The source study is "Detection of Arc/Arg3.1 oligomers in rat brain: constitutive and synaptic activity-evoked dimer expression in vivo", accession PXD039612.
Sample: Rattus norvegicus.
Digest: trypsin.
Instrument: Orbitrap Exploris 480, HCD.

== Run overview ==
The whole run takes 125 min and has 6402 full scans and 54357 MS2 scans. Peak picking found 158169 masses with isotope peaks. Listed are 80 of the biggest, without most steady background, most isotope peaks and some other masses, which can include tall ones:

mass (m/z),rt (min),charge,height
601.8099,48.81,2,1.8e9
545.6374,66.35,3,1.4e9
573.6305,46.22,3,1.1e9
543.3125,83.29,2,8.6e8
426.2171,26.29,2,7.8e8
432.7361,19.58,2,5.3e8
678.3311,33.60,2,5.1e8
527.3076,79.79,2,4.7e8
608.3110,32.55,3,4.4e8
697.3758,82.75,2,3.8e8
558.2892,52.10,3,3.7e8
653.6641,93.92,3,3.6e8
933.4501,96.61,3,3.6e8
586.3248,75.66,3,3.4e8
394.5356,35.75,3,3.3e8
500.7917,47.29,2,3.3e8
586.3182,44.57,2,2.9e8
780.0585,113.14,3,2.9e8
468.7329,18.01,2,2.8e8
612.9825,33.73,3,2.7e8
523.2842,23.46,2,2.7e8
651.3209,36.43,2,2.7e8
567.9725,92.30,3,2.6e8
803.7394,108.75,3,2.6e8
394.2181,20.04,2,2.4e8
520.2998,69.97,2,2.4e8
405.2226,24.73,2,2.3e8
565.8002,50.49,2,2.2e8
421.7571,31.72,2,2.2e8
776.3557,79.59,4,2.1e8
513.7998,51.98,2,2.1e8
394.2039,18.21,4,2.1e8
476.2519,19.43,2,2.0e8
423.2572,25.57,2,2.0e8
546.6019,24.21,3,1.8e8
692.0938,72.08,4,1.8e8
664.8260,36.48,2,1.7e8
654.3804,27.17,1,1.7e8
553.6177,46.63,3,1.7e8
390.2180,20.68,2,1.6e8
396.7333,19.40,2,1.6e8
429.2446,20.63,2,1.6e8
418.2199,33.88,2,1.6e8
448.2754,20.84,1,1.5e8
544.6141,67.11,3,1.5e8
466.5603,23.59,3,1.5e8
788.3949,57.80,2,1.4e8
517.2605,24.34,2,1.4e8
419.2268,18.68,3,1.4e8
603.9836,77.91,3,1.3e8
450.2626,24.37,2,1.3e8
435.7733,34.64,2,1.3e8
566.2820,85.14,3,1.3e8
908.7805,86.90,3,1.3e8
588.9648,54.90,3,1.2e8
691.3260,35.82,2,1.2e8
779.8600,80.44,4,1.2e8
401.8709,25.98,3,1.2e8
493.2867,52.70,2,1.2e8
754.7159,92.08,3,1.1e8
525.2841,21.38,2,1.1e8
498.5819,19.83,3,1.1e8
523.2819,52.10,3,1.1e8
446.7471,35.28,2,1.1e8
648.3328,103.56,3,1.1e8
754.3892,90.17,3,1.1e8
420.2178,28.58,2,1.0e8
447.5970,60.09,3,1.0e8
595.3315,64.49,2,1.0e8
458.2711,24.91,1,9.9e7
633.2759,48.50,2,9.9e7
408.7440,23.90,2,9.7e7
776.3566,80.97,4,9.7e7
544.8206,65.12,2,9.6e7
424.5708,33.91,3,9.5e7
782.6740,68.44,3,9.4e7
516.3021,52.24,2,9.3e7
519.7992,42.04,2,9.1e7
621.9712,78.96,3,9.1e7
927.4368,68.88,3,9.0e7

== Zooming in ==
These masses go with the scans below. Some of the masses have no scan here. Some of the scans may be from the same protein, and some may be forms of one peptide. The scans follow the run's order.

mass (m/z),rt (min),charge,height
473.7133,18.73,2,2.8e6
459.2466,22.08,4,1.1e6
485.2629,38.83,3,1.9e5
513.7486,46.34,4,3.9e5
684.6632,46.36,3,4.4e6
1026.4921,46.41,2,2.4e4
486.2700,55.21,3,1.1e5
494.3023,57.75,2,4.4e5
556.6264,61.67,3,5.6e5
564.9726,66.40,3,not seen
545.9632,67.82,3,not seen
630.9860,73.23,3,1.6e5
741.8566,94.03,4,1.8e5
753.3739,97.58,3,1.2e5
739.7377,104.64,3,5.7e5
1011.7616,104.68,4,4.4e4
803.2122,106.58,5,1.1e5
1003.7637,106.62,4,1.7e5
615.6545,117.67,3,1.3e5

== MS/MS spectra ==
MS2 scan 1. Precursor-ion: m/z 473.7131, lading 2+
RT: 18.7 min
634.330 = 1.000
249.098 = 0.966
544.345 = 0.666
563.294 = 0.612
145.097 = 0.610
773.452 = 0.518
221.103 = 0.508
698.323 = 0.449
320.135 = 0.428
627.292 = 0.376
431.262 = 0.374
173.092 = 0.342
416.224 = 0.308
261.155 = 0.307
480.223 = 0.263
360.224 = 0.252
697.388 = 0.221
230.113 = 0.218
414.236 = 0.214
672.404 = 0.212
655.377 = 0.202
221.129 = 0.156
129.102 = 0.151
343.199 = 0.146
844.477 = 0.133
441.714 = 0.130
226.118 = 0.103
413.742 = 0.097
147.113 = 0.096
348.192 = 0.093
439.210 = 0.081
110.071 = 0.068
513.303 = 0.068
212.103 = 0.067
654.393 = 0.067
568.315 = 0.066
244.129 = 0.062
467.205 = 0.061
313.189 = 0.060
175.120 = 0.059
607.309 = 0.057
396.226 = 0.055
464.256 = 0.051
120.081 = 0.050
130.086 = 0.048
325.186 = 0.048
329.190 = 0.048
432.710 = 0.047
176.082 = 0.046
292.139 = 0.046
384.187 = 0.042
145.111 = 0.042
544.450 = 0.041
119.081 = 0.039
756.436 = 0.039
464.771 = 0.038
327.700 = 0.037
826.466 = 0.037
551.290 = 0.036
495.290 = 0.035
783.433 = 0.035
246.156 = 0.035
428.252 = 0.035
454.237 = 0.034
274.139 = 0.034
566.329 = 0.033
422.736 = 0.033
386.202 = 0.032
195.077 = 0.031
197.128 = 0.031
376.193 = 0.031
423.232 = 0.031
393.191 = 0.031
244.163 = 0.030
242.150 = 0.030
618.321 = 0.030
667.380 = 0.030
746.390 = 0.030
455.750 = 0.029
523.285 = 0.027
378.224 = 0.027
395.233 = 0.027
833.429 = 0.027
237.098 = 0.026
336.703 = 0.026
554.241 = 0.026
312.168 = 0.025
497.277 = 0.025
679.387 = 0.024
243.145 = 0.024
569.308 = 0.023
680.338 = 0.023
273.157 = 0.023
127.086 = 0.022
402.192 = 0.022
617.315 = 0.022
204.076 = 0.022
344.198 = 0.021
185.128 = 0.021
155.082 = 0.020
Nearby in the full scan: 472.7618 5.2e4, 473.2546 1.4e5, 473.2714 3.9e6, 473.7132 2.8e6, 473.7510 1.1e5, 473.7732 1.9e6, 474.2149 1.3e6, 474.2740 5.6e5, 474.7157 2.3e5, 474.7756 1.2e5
Candidate peptides:
- (pyro)-QHAFSM(ox)AR	confident, 99%
Source protein: Synapsin-1 (Syn1, P09951)
Peak labels:
y1 +R 175.120
y2 +A 246.156
y3 +M(ox) 393.191
y4 +S 480.223
y5 +F 627.292
y6 +A 698.323
b2 +(pyro)-QH 249.098
b3 +A 320.135
b4 +F 467.205
b5 +S 554.241
y3-CH4SO 329.190
y4-CH4SO 416.224
y5-CH4SO 563.294
y6-CH4SO 634.330
a2 221.103
a3 292.139
a4 439.210
p-CH4SO^2+ 441.714
imm H 110.071
imm F 120.081
Probably co-isolated: TATQLAVNK (2+, m/z 473.27): y1 147.113, b2 173.092, y2 261.155, b3 274.139, y3 360.224, y4 431.262, y5 544.345, y6 672.404, y7 773.452

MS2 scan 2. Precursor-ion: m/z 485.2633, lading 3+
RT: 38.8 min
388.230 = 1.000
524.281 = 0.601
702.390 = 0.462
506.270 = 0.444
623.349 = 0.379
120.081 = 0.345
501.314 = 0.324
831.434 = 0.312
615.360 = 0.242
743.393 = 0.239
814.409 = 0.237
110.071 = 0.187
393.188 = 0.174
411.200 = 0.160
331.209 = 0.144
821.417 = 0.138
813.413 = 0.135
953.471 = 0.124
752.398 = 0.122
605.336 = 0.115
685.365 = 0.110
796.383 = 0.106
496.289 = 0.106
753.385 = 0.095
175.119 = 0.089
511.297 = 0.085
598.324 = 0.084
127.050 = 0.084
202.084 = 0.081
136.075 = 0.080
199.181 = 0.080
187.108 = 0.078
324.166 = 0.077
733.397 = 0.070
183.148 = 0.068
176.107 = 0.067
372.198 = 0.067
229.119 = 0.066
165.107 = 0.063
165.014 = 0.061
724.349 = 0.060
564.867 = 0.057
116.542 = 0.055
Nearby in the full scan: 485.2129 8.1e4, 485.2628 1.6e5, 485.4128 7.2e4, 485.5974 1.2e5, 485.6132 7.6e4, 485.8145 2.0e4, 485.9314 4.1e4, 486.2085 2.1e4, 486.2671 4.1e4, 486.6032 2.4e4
Candidate peptides:
- HSVSIVESNLGVGR	confident, 99%
Source protein: Rap guanine nucleotide exchange factor 2 (Rapgef2, F1M386)
Peak labels:
y1 +R 175.119
y3 +VG 331.209
y4 +G 388.230
y5 +L 501.314
y6 +N 615.360
y7 +S 702.390
y8 +E 831.434
b3 +HSV 324.166
b4 +S 411.200
b5 +I 524.281
b6 +V 623.349
b7 +E 752.398
b9 +SN 953.471
y6-NH3 598.324
y7-NH3 685.365
y8-H2O 813.413
y8-NH3 814.409
b4-H2O 393.188
b5-H2O 506.270
b6-H2O 605.336
b8-H2O 821.417
a5 496.289
int(SV) 187.108
int(SN) 202.084
int(VE) 229.119
imm H 110.071

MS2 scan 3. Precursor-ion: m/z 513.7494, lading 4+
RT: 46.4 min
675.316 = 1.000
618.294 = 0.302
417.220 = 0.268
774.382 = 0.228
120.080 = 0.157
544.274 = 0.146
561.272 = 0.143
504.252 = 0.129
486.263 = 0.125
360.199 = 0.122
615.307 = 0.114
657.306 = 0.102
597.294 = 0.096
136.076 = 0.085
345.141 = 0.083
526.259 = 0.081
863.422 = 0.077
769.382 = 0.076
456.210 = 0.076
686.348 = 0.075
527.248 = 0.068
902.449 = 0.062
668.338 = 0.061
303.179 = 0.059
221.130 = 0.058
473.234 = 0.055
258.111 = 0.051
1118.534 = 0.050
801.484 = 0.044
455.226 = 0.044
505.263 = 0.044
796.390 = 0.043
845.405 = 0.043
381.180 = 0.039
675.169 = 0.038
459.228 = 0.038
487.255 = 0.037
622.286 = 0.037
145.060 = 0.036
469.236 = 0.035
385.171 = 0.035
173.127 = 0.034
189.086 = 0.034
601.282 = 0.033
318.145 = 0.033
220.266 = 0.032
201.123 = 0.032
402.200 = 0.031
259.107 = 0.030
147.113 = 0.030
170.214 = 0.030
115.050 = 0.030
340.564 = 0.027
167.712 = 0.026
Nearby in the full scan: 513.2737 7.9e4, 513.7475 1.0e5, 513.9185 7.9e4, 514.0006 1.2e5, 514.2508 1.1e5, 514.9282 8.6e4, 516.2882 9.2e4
Candidate peptides:
- QTTAAAAATFSEQVGGGSGGAGR	confident, 99%
Source protein: Synapsin-1 (Syn1, P09951)
Peak labels:
y3 +AGR 303.179
y4 +G 360.199
y5 +G 417.220
y6 +S 504.252
y7 +G 561.272
y8 +G 618.294
y9 +G 675.316
y10 +V 774.382
y11 +Q 902.449
y13 +SE 1118.534
b4 402.200
b5 +A 473.234
b6 +A 544.274
b7 +A 615.307
b8 +A 686.348
y9-H2O 657.306
b4-NH3 385.171
b5-H2O 455.226
b5-NH3 456.210
b6-H2O 526.259
b6-NH3 527.248
b7-H2O 597.294
b8-H2O 668.338
b9-H2O 769.382
int(GG) 115.050
int(GS) 145.060
int(EQ) 258.111
int(SEQ) 345.141
imm F 120.080

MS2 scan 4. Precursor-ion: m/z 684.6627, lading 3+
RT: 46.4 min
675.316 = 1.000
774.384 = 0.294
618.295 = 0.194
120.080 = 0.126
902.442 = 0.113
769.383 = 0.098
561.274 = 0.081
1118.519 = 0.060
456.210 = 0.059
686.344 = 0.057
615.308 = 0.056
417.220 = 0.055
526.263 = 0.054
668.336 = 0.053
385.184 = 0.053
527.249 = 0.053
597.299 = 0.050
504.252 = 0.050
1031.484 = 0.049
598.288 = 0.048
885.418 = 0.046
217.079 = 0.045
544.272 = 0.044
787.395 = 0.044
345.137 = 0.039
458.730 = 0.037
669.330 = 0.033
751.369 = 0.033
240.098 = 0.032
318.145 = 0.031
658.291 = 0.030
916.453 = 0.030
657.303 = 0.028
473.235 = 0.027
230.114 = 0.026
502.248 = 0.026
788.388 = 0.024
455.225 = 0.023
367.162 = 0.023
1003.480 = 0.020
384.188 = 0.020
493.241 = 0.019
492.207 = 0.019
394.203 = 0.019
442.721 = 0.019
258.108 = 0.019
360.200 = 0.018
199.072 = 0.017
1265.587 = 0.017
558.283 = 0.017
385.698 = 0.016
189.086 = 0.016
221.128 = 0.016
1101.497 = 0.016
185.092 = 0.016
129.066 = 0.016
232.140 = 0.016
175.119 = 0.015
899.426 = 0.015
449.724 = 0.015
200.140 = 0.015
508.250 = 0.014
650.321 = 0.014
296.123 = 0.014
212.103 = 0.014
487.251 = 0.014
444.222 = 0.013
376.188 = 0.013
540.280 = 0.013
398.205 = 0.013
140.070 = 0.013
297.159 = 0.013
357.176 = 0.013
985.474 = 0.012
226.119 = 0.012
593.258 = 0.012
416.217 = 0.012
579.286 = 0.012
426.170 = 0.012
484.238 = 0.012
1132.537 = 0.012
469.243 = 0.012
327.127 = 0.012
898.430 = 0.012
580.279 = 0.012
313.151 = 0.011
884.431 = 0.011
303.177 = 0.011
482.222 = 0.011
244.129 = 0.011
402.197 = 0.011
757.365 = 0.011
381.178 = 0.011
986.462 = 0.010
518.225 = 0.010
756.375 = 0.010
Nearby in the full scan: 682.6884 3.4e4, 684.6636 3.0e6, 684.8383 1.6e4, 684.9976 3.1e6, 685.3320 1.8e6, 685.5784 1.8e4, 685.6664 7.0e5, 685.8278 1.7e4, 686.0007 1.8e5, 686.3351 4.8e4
The same neutral mass as scan 3, at another charge and at about the same time. The peaks in common include scan 3's y5, y6, y7, y8, y9, y10, y11 and y13.
Candidate peptides:
- QTTAAAAATFSEQVGGGSGGAGR	confident, 99%
Source protein: Synapsin-1 (Syn1, P09951)
Peak labels:
y1 +R 175.119
y2 +G 232.140
y3 +A 303.177
y4 +G 360.200
y5 +G 417.220
y6 +S 504.252
y7 +G 561.274
y8 +G 618.295
y9 +G 675.316
y10 +V 774.384
y11 +Q 902.442
y12 +E 1031.484
y13 +S 1118.519
y14 +F 1265.587
b2 +QT 230.114
b4 +TA 402.197
b5 +A 473.235
b6 +A 544.272
b7 +A 615.308
b8 +A 686.344
b9 +T 787.395
y9-H2O 657.303
y9-NH3 658.291
y10-H2O 756.375
y10-NH3 757.365
y11-H2O 884.431
y11-NH3 885.418
y11-H2O^2+ 442.721
y13-NH3 1101.497
b2-H2O 212.103
b3-H2O 313.151
b4-H2O 384.188
b5-H2O 455.225
b5-NH3 456.210
b6-H2O 526.263
b6-NH3 527.249
b7-H2O 597.299
b7-NH3 598.288
b8-H2O 668.336
b9-H2O 769.383
b10-H2O 916.453
b11-H2O 1003.480
int(GA) 129.066
int(TAA-H2O) 226.119
int(EQ-H2O) 240.098
int(TAA) 244.129
int(EQ) 258.108
int(EQV) 357.176
int(FSEQ) 492.207
imm F 120.080

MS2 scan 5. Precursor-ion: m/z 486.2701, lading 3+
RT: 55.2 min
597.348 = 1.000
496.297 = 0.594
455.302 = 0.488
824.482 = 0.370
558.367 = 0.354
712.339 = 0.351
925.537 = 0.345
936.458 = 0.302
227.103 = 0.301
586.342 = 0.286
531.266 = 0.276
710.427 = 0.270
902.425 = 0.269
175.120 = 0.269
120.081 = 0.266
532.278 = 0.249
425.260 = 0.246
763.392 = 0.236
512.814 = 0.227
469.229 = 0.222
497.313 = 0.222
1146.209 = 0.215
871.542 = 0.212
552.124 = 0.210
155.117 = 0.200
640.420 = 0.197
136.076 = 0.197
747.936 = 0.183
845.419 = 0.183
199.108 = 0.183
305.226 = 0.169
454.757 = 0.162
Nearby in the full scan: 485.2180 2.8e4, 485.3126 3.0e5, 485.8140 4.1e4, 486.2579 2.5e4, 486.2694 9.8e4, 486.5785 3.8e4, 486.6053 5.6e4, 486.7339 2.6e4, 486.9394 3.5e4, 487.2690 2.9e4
Candidate peptides:
- GTM(ox)ILTNLTALHR	confident, 99%
Source protein: Cytochrome P450 2J3 (Cyp2j3, P51590)
Peak labels:
y1 +R 175.120
y3 +LH 425.260
y4 +A 496.297
y5 +T 597.348
y6 +L 710.427
y7 +N 824.482
y8 +T 925.537
b5 532.278
y8-NH3^2+ 454.757

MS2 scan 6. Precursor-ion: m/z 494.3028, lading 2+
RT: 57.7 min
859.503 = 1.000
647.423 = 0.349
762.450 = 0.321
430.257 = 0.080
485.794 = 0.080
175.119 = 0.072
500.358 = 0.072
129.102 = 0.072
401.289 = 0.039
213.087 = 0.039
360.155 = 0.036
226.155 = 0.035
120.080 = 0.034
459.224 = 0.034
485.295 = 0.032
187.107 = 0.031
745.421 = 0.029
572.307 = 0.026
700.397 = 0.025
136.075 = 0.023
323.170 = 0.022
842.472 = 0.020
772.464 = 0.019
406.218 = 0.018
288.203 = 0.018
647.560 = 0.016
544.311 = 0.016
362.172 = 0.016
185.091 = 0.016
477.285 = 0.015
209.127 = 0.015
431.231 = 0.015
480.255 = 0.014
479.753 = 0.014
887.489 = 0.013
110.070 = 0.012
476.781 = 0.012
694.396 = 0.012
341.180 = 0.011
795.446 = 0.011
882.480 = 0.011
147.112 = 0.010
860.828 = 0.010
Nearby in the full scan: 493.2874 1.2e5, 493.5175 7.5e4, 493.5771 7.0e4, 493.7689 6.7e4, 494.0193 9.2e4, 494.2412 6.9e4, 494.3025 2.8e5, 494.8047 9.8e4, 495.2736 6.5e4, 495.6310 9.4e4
Candidate peptides:
- KPDFVLIR	confident, 99%
Source protein: Synapsin-1 (Syn1, P09951)
Peak labels:
y1 +R 175.119
y2 +I 288.203
y3 +L 401.289
y4 +V 500.358
y5 +F 647.423
y6 +D 762.450
y7 +P 859.503
y7^2+ 430.257
b2 +KP 226.155
b3 +D 341.180
b6 +FVL 700.397
y6-NH3 745.421
y7-NH3 842.472
b2-NH3 209.127
b3-H2O 323.170
p-H2O^2+ 485.295
p-NH3^2+ 485.794
int(PD-CO) 185.091
int(PD) 213.087
int(PDF) 360.155
int(DFV) 362.172
int(PDFV) 459.224
int(PDFVL) 572.307
imm F 120.080

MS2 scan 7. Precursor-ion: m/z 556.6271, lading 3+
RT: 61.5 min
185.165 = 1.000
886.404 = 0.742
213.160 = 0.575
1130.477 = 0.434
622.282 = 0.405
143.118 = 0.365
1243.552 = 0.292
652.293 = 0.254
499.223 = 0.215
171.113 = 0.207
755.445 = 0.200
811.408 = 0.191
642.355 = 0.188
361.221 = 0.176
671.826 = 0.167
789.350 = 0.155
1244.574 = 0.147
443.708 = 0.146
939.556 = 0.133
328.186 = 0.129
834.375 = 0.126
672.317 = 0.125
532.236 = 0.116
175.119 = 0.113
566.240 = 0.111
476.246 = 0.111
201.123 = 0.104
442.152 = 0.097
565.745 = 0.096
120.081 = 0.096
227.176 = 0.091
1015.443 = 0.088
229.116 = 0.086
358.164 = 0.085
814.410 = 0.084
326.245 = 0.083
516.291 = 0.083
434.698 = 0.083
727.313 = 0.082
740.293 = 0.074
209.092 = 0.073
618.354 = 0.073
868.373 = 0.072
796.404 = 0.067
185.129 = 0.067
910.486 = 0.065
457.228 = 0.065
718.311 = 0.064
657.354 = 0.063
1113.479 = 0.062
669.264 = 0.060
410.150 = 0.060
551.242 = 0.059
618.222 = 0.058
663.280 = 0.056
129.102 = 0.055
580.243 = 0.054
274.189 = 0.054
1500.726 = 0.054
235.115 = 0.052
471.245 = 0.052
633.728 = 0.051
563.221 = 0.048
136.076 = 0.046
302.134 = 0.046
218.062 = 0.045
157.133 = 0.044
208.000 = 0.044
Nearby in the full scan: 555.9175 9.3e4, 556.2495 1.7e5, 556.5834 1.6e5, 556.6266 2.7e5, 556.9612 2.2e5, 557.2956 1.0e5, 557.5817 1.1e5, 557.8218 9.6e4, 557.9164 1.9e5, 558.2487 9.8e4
Candidate peptides:
- VLLVIDEPHTDW(diox)AK	probable, 85%
Source protein: Synapsin-1 (Syn1, P09951)
Peak labels:
y4 551.242
y5 +T 652.293
y6 +H 789.350
y7 +P 886.404
y7^2+ 443.708
y8 +E 1015.443
y9 +D 1130.477
y9^2+ 565.745
y10 +I 1243.552
y10^2+ 622.282
y11^2+ +V 671.826
b2 +VL 213.160
b3 +L 326.245
y1-H2O 129.102
y2-NH3 201.123
y7-H2O^2+ 434.698
y8-H2O^2+ 499.223
a2 185.165
int(LL) 227.176
int(ID) 229.116
int(VID) 328.186
int(IDE) 358.164
int(VIDE) 457.228
int(PHTDW(diox)) 669.264

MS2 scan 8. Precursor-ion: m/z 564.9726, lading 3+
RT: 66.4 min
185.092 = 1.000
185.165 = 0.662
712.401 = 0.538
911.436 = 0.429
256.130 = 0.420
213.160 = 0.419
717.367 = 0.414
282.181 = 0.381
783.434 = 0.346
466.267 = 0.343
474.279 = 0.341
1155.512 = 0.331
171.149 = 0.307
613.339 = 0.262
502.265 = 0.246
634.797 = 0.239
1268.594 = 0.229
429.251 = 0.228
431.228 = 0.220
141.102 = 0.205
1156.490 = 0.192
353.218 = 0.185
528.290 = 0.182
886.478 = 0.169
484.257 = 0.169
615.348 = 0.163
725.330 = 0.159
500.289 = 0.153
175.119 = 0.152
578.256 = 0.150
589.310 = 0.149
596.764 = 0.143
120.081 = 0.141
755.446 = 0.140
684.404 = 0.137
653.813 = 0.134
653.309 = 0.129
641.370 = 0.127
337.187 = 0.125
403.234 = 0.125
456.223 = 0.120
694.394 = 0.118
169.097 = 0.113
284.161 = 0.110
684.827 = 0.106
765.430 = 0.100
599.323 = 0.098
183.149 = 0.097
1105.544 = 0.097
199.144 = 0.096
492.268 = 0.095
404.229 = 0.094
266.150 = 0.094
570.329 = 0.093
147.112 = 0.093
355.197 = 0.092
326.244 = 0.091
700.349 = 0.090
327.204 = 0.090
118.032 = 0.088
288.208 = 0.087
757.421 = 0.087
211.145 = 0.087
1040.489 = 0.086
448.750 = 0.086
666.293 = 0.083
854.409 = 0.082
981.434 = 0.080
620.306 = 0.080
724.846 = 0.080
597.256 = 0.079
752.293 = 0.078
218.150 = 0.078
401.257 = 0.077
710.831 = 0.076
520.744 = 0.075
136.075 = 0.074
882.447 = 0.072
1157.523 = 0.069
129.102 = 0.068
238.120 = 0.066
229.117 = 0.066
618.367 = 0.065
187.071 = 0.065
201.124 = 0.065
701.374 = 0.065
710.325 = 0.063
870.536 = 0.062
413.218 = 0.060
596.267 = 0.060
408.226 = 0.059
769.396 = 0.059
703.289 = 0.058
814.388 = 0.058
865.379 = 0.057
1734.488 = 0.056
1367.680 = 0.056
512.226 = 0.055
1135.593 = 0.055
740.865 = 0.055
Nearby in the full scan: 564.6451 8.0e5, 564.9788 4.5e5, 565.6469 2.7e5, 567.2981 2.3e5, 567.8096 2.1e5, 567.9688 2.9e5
Against scan 7, this peptide measures about 25.04 Da heavier. Recurring here: scan 7's b2 and b3. Moved by the same mass, divided by the ion's charge: scan 7's y6 to 814.388, y7 to 911.436, y7^2+ to 456.223, y8 to 1040.489, y9 to 1155.512.
Candidate peptides:
- VLLVIDEPH(cam)TDWAK	probable, 85%
Source protein: Synapsin-1 (Syn1, P09951)
Peak labels:
y1 +K 147.112
y2 +A 218.150
y3 +W 404.229
y5 +TD 620.306
y6 +H(cam) 814.388
y7 +P 911.436
y7^2+ 456.223
y8 +E 1040.489
y8^2+ 520.744
y9 +D 1155.512
y9^2+ 578.256
y10 +I 1268.594
y10^2+ 634.797
y11 +V 1367.680
y12^2+ +L 740.865
b2 +VL 213.160
b3 +L 326.244
y1-H2O 129.102
y2-NH3 201.124
y8-NH3^2+ 512.226
b9-H2O^2+ 528.290
a2 185.165

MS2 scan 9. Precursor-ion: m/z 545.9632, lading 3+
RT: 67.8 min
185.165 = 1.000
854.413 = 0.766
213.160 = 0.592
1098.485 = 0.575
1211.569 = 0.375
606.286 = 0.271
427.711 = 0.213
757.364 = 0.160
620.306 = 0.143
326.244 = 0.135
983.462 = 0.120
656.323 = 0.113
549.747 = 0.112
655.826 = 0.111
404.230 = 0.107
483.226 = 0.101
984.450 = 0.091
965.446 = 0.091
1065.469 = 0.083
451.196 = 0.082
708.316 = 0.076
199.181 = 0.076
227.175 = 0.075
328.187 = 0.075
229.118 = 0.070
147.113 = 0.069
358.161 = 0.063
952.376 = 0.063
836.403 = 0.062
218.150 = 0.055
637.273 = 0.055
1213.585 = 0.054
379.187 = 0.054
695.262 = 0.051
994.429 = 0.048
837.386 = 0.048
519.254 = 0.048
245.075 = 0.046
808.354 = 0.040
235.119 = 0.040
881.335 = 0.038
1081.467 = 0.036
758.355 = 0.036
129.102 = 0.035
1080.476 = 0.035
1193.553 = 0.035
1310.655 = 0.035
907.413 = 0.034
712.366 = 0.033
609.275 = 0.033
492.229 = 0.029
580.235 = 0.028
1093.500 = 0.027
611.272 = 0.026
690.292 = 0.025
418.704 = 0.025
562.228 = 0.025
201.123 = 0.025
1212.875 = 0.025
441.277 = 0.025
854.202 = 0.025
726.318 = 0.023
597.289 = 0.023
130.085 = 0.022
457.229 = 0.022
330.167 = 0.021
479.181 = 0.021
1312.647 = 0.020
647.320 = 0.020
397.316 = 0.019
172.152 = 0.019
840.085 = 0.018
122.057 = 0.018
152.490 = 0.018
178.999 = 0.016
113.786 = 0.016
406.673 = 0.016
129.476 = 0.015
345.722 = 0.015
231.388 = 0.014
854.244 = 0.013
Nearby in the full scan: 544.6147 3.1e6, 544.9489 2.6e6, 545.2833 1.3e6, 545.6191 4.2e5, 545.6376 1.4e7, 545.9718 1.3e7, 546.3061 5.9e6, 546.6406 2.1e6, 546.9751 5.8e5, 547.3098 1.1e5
Relative to scan 8, the neutral mass is about 57.03 Da lighter. Shared peaks include that scan's b2, b3, y1, y2, y3 and y5. Moved by the same mass, divided by the ion's charge: scan 8's y6 to 757.364, y7 to 854.413, y7^2+ to 427.711, y8 to 983.462, y8^2+ to 492.229.
Candidate peptides:
- VLLVIDEPHTDWAK	confident, 99%
Source protein: Synapsin-1 (Syn1, P09951)
Peak labels:
y1 +K 147.113
y2 +A 218.150
y3 +W 404.230
y4 +D 519.254
y5 +T 620.306
y6 +H 757.364
y6^2+ 379.187
y7 +P 854.413
y7^2+ 427.711
y8 +E 983.462
y8^2+ 492.229
y9 +D 1098.485
y9^2+ 549.747
y10 +I 1211.569
y10^2+ 606.286
y11^2+ +V 655.826
y12^2+ +L 712.366
b2 +VL 213.160
b3 +L 326.244
y1-H2O 129.102
y1-NH3 130.085
y2-NH3 201.123
y7-H2O 836.403
y7-NH3 837.386
y7-H2O^2+ 418.704
y8-H2O 965.446
y8-H2O^2+ 483.226
y9-H2O 1080.476
y9-NH3 1081.467
y10-H2O 1193.553
y10-H2O^2+ 597.289
a2 185.165
int(LL-CO) 199.181
int(LL) 227.175
int(ID) 229.118
int(PH) 235.119
int(DE) 245.075
int(VID) 328.187
int(IDE) 358.161
int(PHTD) 451.196
int(VIDE) 457.229
int(PHTDW) 637.273
int(PHTDWA) 708.316
y11^2+ M+1 656.323

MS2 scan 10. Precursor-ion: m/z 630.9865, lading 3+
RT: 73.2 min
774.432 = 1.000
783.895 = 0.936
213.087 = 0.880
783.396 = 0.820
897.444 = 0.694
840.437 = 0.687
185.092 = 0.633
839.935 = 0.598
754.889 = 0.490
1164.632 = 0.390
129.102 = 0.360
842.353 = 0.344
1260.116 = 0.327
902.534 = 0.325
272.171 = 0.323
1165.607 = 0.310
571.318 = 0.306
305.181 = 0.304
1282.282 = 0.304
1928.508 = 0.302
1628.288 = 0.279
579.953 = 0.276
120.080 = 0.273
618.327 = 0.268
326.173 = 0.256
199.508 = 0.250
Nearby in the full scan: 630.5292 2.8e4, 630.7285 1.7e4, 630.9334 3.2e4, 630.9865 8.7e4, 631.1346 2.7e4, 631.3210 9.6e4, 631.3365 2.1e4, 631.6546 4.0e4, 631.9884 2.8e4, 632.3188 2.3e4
Candidate peptides:
- PDLGSQEDFKDLLQSAK	confident, 99%
Source protein: Amino acid transporter heavy chain SLC3A2 (Slc3a2, Q794F9)
Peak labels:
y3 +SAK 305.181
y7 774.432
y8 +K 902.534
y10 +DF 1164.632
y13^2+ +SQE 754.889
y14^2+ +G 783.396
y15^2+ +L 839.935
y16^2+ +D 897.444
b2 +PD 213.087
b3 +L 326.173
b8 842.353
y1-H2O 129.102
a2 185.092
imm F 120.080
y14^2+ M+1 783.895
y15^2+ M+1 840.437

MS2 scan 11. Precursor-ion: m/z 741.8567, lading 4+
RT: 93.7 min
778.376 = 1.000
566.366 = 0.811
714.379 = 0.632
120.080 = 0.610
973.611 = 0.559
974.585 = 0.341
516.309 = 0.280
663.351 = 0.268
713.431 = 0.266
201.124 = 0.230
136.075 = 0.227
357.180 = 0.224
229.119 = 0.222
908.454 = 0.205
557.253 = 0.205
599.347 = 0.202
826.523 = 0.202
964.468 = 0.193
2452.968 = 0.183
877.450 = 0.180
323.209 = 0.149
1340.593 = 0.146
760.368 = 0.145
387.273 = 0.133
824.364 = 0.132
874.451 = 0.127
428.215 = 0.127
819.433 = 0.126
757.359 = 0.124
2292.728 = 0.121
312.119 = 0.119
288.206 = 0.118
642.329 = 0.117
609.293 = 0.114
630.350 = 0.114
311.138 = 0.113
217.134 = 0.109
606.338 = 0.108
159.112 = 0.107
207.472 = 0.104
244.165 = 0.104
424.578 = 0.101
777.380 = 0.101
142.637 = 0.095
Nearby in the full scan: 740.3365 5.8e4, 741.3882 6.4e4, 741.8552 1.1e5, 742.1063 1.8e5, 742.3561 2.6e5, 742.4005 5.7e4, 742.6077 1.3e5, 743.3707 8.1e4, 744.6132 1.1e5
Candidate peptides:
- VEQAEFSDLNLVAHAN(deam)GGFSVDM(ox)EVLR	likely, 80%
- VEQAEFSDLN(deam)LVAHANGGFSVDM(ox)EVLR	unlikely, 5%
Source protein: Synapsin-1 (Syn1, P09951)
Peak labels for the first candidate:
y2 +LR 288.206
y3 +V 387.273
y4 +E 516.309
y5 +M(ox) 663.351
y6 +D 778.376
y7 +V 877.450
y8 +S 964.468
y12 1340.593
b2 +VE 229.119
b3 +Q 357.180
b4 +A 428.215
b5 +E 557.253
b14^2+ 777.380
y6-CH4SO 714.379
y6-H2O 760.368
a2 201.124
imm F 120.080

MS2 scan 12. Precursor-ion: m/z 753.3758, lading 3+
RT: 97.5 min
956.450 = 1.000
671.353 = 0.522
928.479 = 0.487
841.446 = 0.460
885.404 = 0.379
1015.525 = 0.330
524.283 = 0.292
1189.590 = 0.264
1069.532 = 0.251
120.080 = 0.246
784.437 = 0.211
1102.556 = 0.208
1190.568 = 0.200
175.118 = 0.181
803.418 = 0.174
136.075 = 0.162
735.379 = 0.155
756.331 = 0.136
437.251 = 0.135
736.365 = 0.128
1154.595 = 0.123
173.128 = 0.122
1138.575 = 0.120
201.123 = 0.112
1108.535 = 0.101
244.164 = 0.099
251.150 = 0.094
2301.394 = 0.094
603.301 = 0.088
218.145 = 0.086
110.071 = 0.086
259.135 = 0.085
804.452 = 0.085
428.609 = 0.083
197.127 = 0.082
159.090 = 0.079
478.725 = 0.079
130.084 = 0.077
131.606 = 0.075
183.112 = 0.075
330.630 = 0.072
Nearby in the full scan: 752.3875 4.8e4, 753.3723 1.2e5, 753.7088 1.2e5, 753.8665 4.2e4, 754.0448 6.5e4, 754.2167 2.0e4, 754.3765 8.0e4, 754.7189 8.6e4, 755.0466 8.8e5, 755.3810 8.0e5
Candidate peptides:
- SLLHGDFDALSSSSGLFSYVR	confident, 99%
Source protein: Amino acid transporter heavy chain SLC3A2 (Slc3a2, Q794F9)
Peak labels:
y1 +R 175.118
y3 +YV 437.251
y4 +S 524.283
y5 +F 671.353
y6 +L 784.437
y7 +G 841.446
y8 +S 928.479
y9 +S 1015.525
y10 +S 1102.556
y11 +S 1189.590
b2 +SL 201.123
b8 885.404
b9 +A 956.450
b9^2+ 478.725
b10 +L 1069.532
y14-NH3^2+ 736.365
b2-H2O 183.112
b11-H2O 1138.575
a2 173.128
int(LH) 251.150
imm H 110.071
imm F 120.080
imm Y 136.075

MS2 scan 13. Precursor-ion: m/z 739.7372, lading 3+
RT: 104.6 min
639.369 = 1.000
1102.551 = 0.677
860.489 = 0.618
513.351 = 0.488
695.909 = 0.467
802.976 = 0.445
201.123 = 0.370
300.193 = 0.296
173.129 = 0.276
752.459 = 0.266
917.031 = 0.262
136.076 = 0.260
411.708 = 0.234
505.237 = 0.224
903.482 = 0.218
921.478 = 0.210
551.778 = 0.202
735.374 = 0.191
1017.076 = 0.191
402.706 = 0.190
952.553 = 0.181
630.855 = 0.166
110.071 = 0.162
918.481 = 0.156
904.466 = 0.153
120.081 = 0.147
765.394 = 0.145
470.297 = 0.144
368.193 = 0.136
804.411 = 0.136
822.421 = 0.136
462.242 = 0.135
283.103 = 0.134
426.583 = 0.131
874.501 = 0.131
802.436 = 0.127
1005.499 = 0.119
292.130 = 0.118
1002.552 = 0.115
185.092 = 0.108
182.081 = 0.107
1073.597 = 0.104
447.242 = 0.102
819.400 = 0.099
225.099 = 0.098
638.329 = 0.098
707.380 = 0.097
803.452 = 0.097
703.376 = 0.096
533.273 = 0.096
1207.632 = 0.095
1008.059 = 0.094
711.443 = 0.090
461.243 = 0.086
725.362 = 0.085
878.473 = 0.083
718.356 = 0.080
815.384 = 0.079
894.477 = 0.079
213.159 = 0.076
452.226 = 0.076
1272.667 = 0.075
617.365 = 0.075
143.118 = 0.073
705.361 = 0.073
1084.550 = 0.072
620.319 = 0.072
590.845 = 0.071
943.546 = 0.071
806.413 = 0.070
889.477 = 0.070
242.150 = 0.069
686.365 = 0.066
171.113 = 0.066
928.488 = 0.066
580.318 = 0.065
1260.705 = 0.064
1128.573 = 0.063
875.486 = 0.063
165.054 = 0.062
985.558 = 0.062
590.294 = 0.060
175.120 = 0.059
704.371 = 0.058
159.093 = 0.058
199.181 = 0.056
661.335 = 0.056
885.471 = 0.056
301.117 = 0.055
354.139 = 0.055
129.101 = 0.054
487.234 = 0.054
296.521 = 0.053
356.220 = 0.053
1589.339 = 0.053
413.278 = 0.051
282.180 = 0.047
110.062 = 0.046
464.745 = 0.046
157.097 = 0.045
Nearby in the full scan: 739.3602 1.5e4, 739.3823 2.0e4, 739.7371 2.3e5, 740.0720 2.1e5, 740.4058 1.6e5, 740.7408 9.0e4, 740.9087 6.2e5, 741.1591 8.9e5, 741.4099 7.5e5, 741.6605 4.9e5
Candidate peptides:
- SLVIGLQYAGIPSVNSLHSVY	confident, 99%
Source protein: Synapsin-1 (Syn1, P09951)
Peak labels:
y1 +Y 182.081
y4 +HSV 505.237
y6 +SL 705.361
y7 +N 819.400
y8 +V 918.481
y9 +S 1005.499
y10 +P 1102.551
y10^2+ 551.778
y12 +GI 1272.667
b2 +SL 201.123
b3 +V 300.193
b4 +I 413.278
b5 +G 470.297
b7 +LQ 711.443
b8 +Y 874.501
b10 +AG 1002.552
y4-H2O 487.234
y10-H2O 1084.550
b3-H2O 282.180
a2 173.129
int(AGI) 242.150
int(YAG) 292.130
int(NSLH) 452.226
imm H 110.071
imm Y 136.076

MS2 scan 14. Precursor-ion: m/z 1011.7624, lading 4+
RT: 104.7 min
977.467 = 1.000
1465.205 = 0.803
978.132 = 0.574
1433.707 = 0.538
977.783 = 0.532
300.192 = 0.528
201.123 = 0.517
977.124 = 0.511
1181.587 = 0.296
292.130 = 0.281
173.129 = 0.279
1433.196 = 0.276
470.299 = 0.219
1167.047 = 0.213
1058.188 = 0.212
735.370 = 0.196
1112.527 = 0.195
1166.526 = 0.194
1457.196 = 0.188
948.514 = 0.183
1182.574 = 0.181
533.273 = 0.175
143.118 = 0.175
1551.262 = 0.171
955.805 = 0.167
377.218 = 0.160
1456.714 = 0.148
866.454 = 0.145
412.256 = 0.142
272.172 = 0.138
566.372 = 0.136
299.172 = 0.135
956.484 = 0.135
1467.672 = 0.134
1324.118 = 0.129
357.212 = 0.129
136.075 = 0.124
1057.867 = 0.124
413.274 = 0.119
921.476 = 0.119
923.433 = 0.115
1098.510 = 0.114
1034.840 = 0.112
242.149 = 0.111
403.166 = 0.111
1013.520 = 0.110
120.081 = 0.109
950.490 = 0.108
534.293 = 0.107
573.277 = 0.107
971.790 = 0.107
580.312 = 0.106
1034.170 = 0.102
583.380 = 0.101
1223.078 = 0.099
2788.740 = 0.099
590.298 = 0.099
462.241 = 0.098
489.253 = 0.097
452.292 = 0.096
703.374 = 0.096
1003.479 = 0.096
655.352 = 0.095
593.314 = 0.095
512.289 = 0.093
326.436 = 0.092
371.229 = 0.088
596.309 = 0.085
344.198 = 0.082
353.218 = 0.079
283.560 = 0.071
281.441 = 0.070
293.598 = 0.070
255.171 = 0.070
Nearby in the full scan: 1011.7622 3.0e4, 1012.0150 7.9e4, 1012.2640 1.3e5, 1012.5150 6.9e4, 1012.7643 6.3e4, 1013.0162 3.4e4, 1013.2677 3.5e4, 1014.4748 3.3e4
Candidate peptides:
- SLVIGLQYAGIPSVNSLHSVYNFC(cam)DKPW(diox)VFAQM(ox)VR	possible, 40%
Source protein: Synapsin-1 (Syn1, P09951), if the peptide is right
Peak labels:
y7 866.454
y9 +PW(diox) 1181.587
y10^2+ +K 655.352
y14^2+ 923.433
y18^2+ 1166.526
y19^2+ +L 1223.078
y24^2+ 1465.205
y24^3+ 977.124
b2 +SL 201.123
b3 +V 300.192
b4 +I 413.274
b5 +G 470.299
b6 +L 583.380
y24-CH4SO^2+ 1433.196
b5-H2O 452.292
a2 173.129
int(AGI) 242.149
int(YAG) 292.130
int(GLQ) 299.172
int(IGLQ) 412.256
imm F 120.081
imm Y 136.075
y24^3+ M+1 977.467
y24-CH4SO^2+ M+1 1433.707

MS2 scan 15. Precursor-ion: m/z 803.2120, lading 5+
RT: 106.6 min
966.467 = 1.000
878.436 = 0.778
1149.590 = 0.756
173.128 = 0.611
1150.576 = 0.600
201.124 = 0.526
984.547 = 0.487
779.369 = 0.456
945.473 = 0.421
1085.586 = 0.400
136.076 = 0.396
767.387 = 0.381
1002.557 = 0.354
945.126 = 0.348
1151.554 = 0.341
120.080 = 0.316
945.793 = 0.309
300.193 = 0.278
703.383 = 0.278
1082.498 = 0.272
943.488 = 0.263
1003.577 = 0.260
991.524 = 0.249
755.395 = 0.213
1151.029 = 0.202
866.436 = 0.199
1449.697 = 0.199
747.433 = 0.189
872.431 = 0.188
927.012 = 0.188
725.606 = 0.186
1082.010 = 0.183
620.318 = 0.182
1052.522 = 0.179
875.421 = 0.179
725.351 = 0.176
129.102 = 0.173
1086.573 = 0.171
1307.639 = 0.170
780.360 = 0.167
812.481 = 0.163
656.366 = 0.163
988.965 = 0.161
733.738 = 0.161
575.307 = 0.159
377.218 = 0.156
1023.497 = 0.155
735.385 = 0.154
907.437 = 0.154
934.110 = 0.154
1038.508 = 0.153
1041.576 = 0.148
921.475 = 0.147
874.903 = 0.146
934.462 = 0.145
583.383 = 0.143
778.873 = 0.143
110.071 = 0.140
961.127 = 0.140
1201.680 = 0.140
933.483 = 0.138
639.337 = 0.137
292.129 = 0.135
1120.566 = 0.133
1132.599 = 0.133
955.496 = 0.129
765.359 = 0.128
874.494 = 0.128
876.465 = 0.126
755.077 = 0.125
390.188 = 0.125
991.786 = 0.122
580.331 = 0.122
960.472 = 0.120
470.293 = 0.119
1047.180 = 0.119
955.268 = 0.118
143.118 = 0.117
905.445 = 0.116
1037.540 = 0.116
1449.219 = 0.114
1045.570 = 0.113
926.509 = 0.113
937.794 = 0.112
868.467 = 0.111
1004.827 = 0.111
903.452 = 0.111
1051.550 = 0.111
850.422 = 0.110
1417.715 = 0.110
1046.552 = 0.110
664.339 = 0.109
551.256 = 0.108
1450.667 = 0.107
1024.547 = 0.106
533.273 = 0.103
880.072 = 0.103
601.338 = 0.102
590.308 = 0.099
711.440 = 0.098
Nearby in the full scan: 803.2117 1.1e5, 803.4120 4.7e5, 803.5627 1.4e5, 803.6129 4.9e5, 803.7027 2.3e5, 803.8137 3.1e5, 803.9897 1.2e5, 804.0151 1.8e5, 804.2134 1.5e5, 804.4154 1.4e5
Relative to scan 13, the neutral mass is about 1794.83 Da heavier. Recurring here: that scan's b2, b3, b5, b7, b8 and b10. Moved by the same mass, divided by the ion's charge: scan 13's y10^2+ to 1449.219 (y24^2+ here).
Candidate peptides:
- SLVIGLQYAGIPSVNSLHSVYNFC(cam)DKPWVFAQM(ox)VR	confident, 99%
Source protein: Synapsin-1 (Syn1, P09951)
Peak labels:
y5 620.318
y6 +F 767.387
y8 +WV 1052.522
y9 +P 1149.590
y9^2+ 575.307
y10^2+ +K 639.337
y13^2+ +FC(cam)D 850.422
y14^2+ +N 907.437
y15^2+ +Y 988.965
y16^2+ +V 1038.508
y17^2+ +S 1082.010
y21^2+ 1307.639
y23^3+ +SV 934.110
y24^2+ +P 1449.219
y24^3+ 966.467
b2 +SL 201.124
b3 +V 300.193
b5 +IG 470.293
b6 +L 583.383
b7 +Q 711.440
b8 +Y 874.494
b10 +AG 1002.557
y9-CH4SO 1085.586
b10-H2O 984.547
a2 173.128
int(YAG) 292.129
imm H 110.071
imm F 120.080
imm Y 136.076

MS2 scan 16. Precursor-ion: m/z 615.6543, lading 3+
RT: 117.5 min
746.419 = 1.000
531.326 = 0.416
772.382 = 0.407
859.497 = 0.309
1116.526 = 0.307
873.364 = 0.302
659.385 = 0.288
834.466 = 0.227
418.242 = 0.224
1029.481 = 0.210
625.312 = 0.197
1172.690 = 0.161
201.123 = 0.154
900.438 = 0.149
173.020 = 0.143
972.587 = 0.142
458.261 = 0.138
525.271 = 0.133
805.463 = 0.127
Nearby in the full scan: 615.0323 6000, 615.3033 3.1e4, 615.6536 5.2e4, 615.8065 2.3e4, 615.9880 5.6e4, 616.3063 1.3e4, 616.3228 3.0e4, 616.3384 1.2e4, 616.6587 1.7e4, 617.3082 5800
Candidate peptides:
- EAM(ox)DPIAELLSQLSGVR	probable, 90%
Source protein: E3 ubiquitin-protein ligase KCMF1 (Kcmf1, A0A0G2JX46)
Peak labels:
y4 418.242
y5 +L 531.326
y6 +Q 659.385
y7 +S 746.419
y8 +L 859.497
y9 +L 972.587
b8 873.364
int(LS) 201.123

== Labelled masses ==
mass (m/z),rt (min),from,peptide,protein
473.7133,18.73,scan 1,(pyro)-QHAFSM(ox)AR,Syn1
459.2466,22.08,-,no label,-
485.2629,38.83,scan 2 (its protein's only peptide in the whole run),HSVSIVESNLGVGR,Rapgef2 (rests on one peptide)
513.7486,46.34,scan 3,QTTAAAAATFSEQVGGGSGGAGR,Syn1
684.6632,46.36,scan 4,QTTAAAAATFSEQVGGGSGGAGR,Syn1
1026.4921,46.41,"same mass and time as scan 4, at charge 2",QTTAAAAATFSEQVGGGSGGAGR,Syn1
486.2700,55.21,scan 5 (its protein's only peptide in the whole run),GTM(ox)ILTNLTALHR,Cyp2j3 (rests on one peptide)
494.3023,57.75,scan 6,KPDFVLIR,Syn1
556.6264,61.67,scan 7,VLLVIDEPHTDW(diox)AK,Syn1
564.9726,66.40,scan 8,VLLVIDEPH(cam)TDWAK,Syn1
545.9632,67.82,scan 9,VLLVIDEPHTDWAK,Syn1
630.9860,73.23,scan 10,PDLGSQEDFKDLLQSAK,Slc3a2
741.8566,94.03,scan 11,VEQAEFSDLNLVAHAN(deam)GGFSVDM(ox)EVLR (uncertain),Syn1
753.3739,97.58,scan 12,SLLHGDFDALSSSSGLFSYVR,Slc3a2
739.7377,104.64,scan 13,SLVIGLQYAGIPSVNSLHSVY,Syn1
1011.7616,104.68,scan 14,SLVIGLQYAGIPSVNSLHSVYNFC(cam)DKPW(diox)VFAQM(ox)VR (only a guess),"Syn1, if the peptide is right"
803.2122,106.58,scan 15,SLVIGLQYAGIPSVNSLHSVYNFC(cam)DKPWVFAQM(ox)VR,Syn1
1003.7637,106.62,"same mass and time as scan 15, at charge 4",SLVIGLQYAGIPSVNSLHSVYNFC(cam)DKPWVFAQM(ox)VR,Syn1
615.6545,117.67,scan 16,EAM(ox)DPIAELLSQLSGVR,Kcmf1

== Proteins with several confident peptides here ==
- Scans 1, 3, 4, 6, 7, 8, 9, 11, 13 and 15: 7 peptides of Synapsin-1 (Syn1, P09951). These scans cover residues 86-108, 115-128, 143-169, 179-194 and 200-234 of its 704 residues. Scan 14 may belong here too.
- Scans 10 and 12: 2 peptides of Amino acid transporter heavy chain SLC3A2 (Slc3a2, Q794F9). These scans cover residues 175-191 and 429-449 of its 527 residues.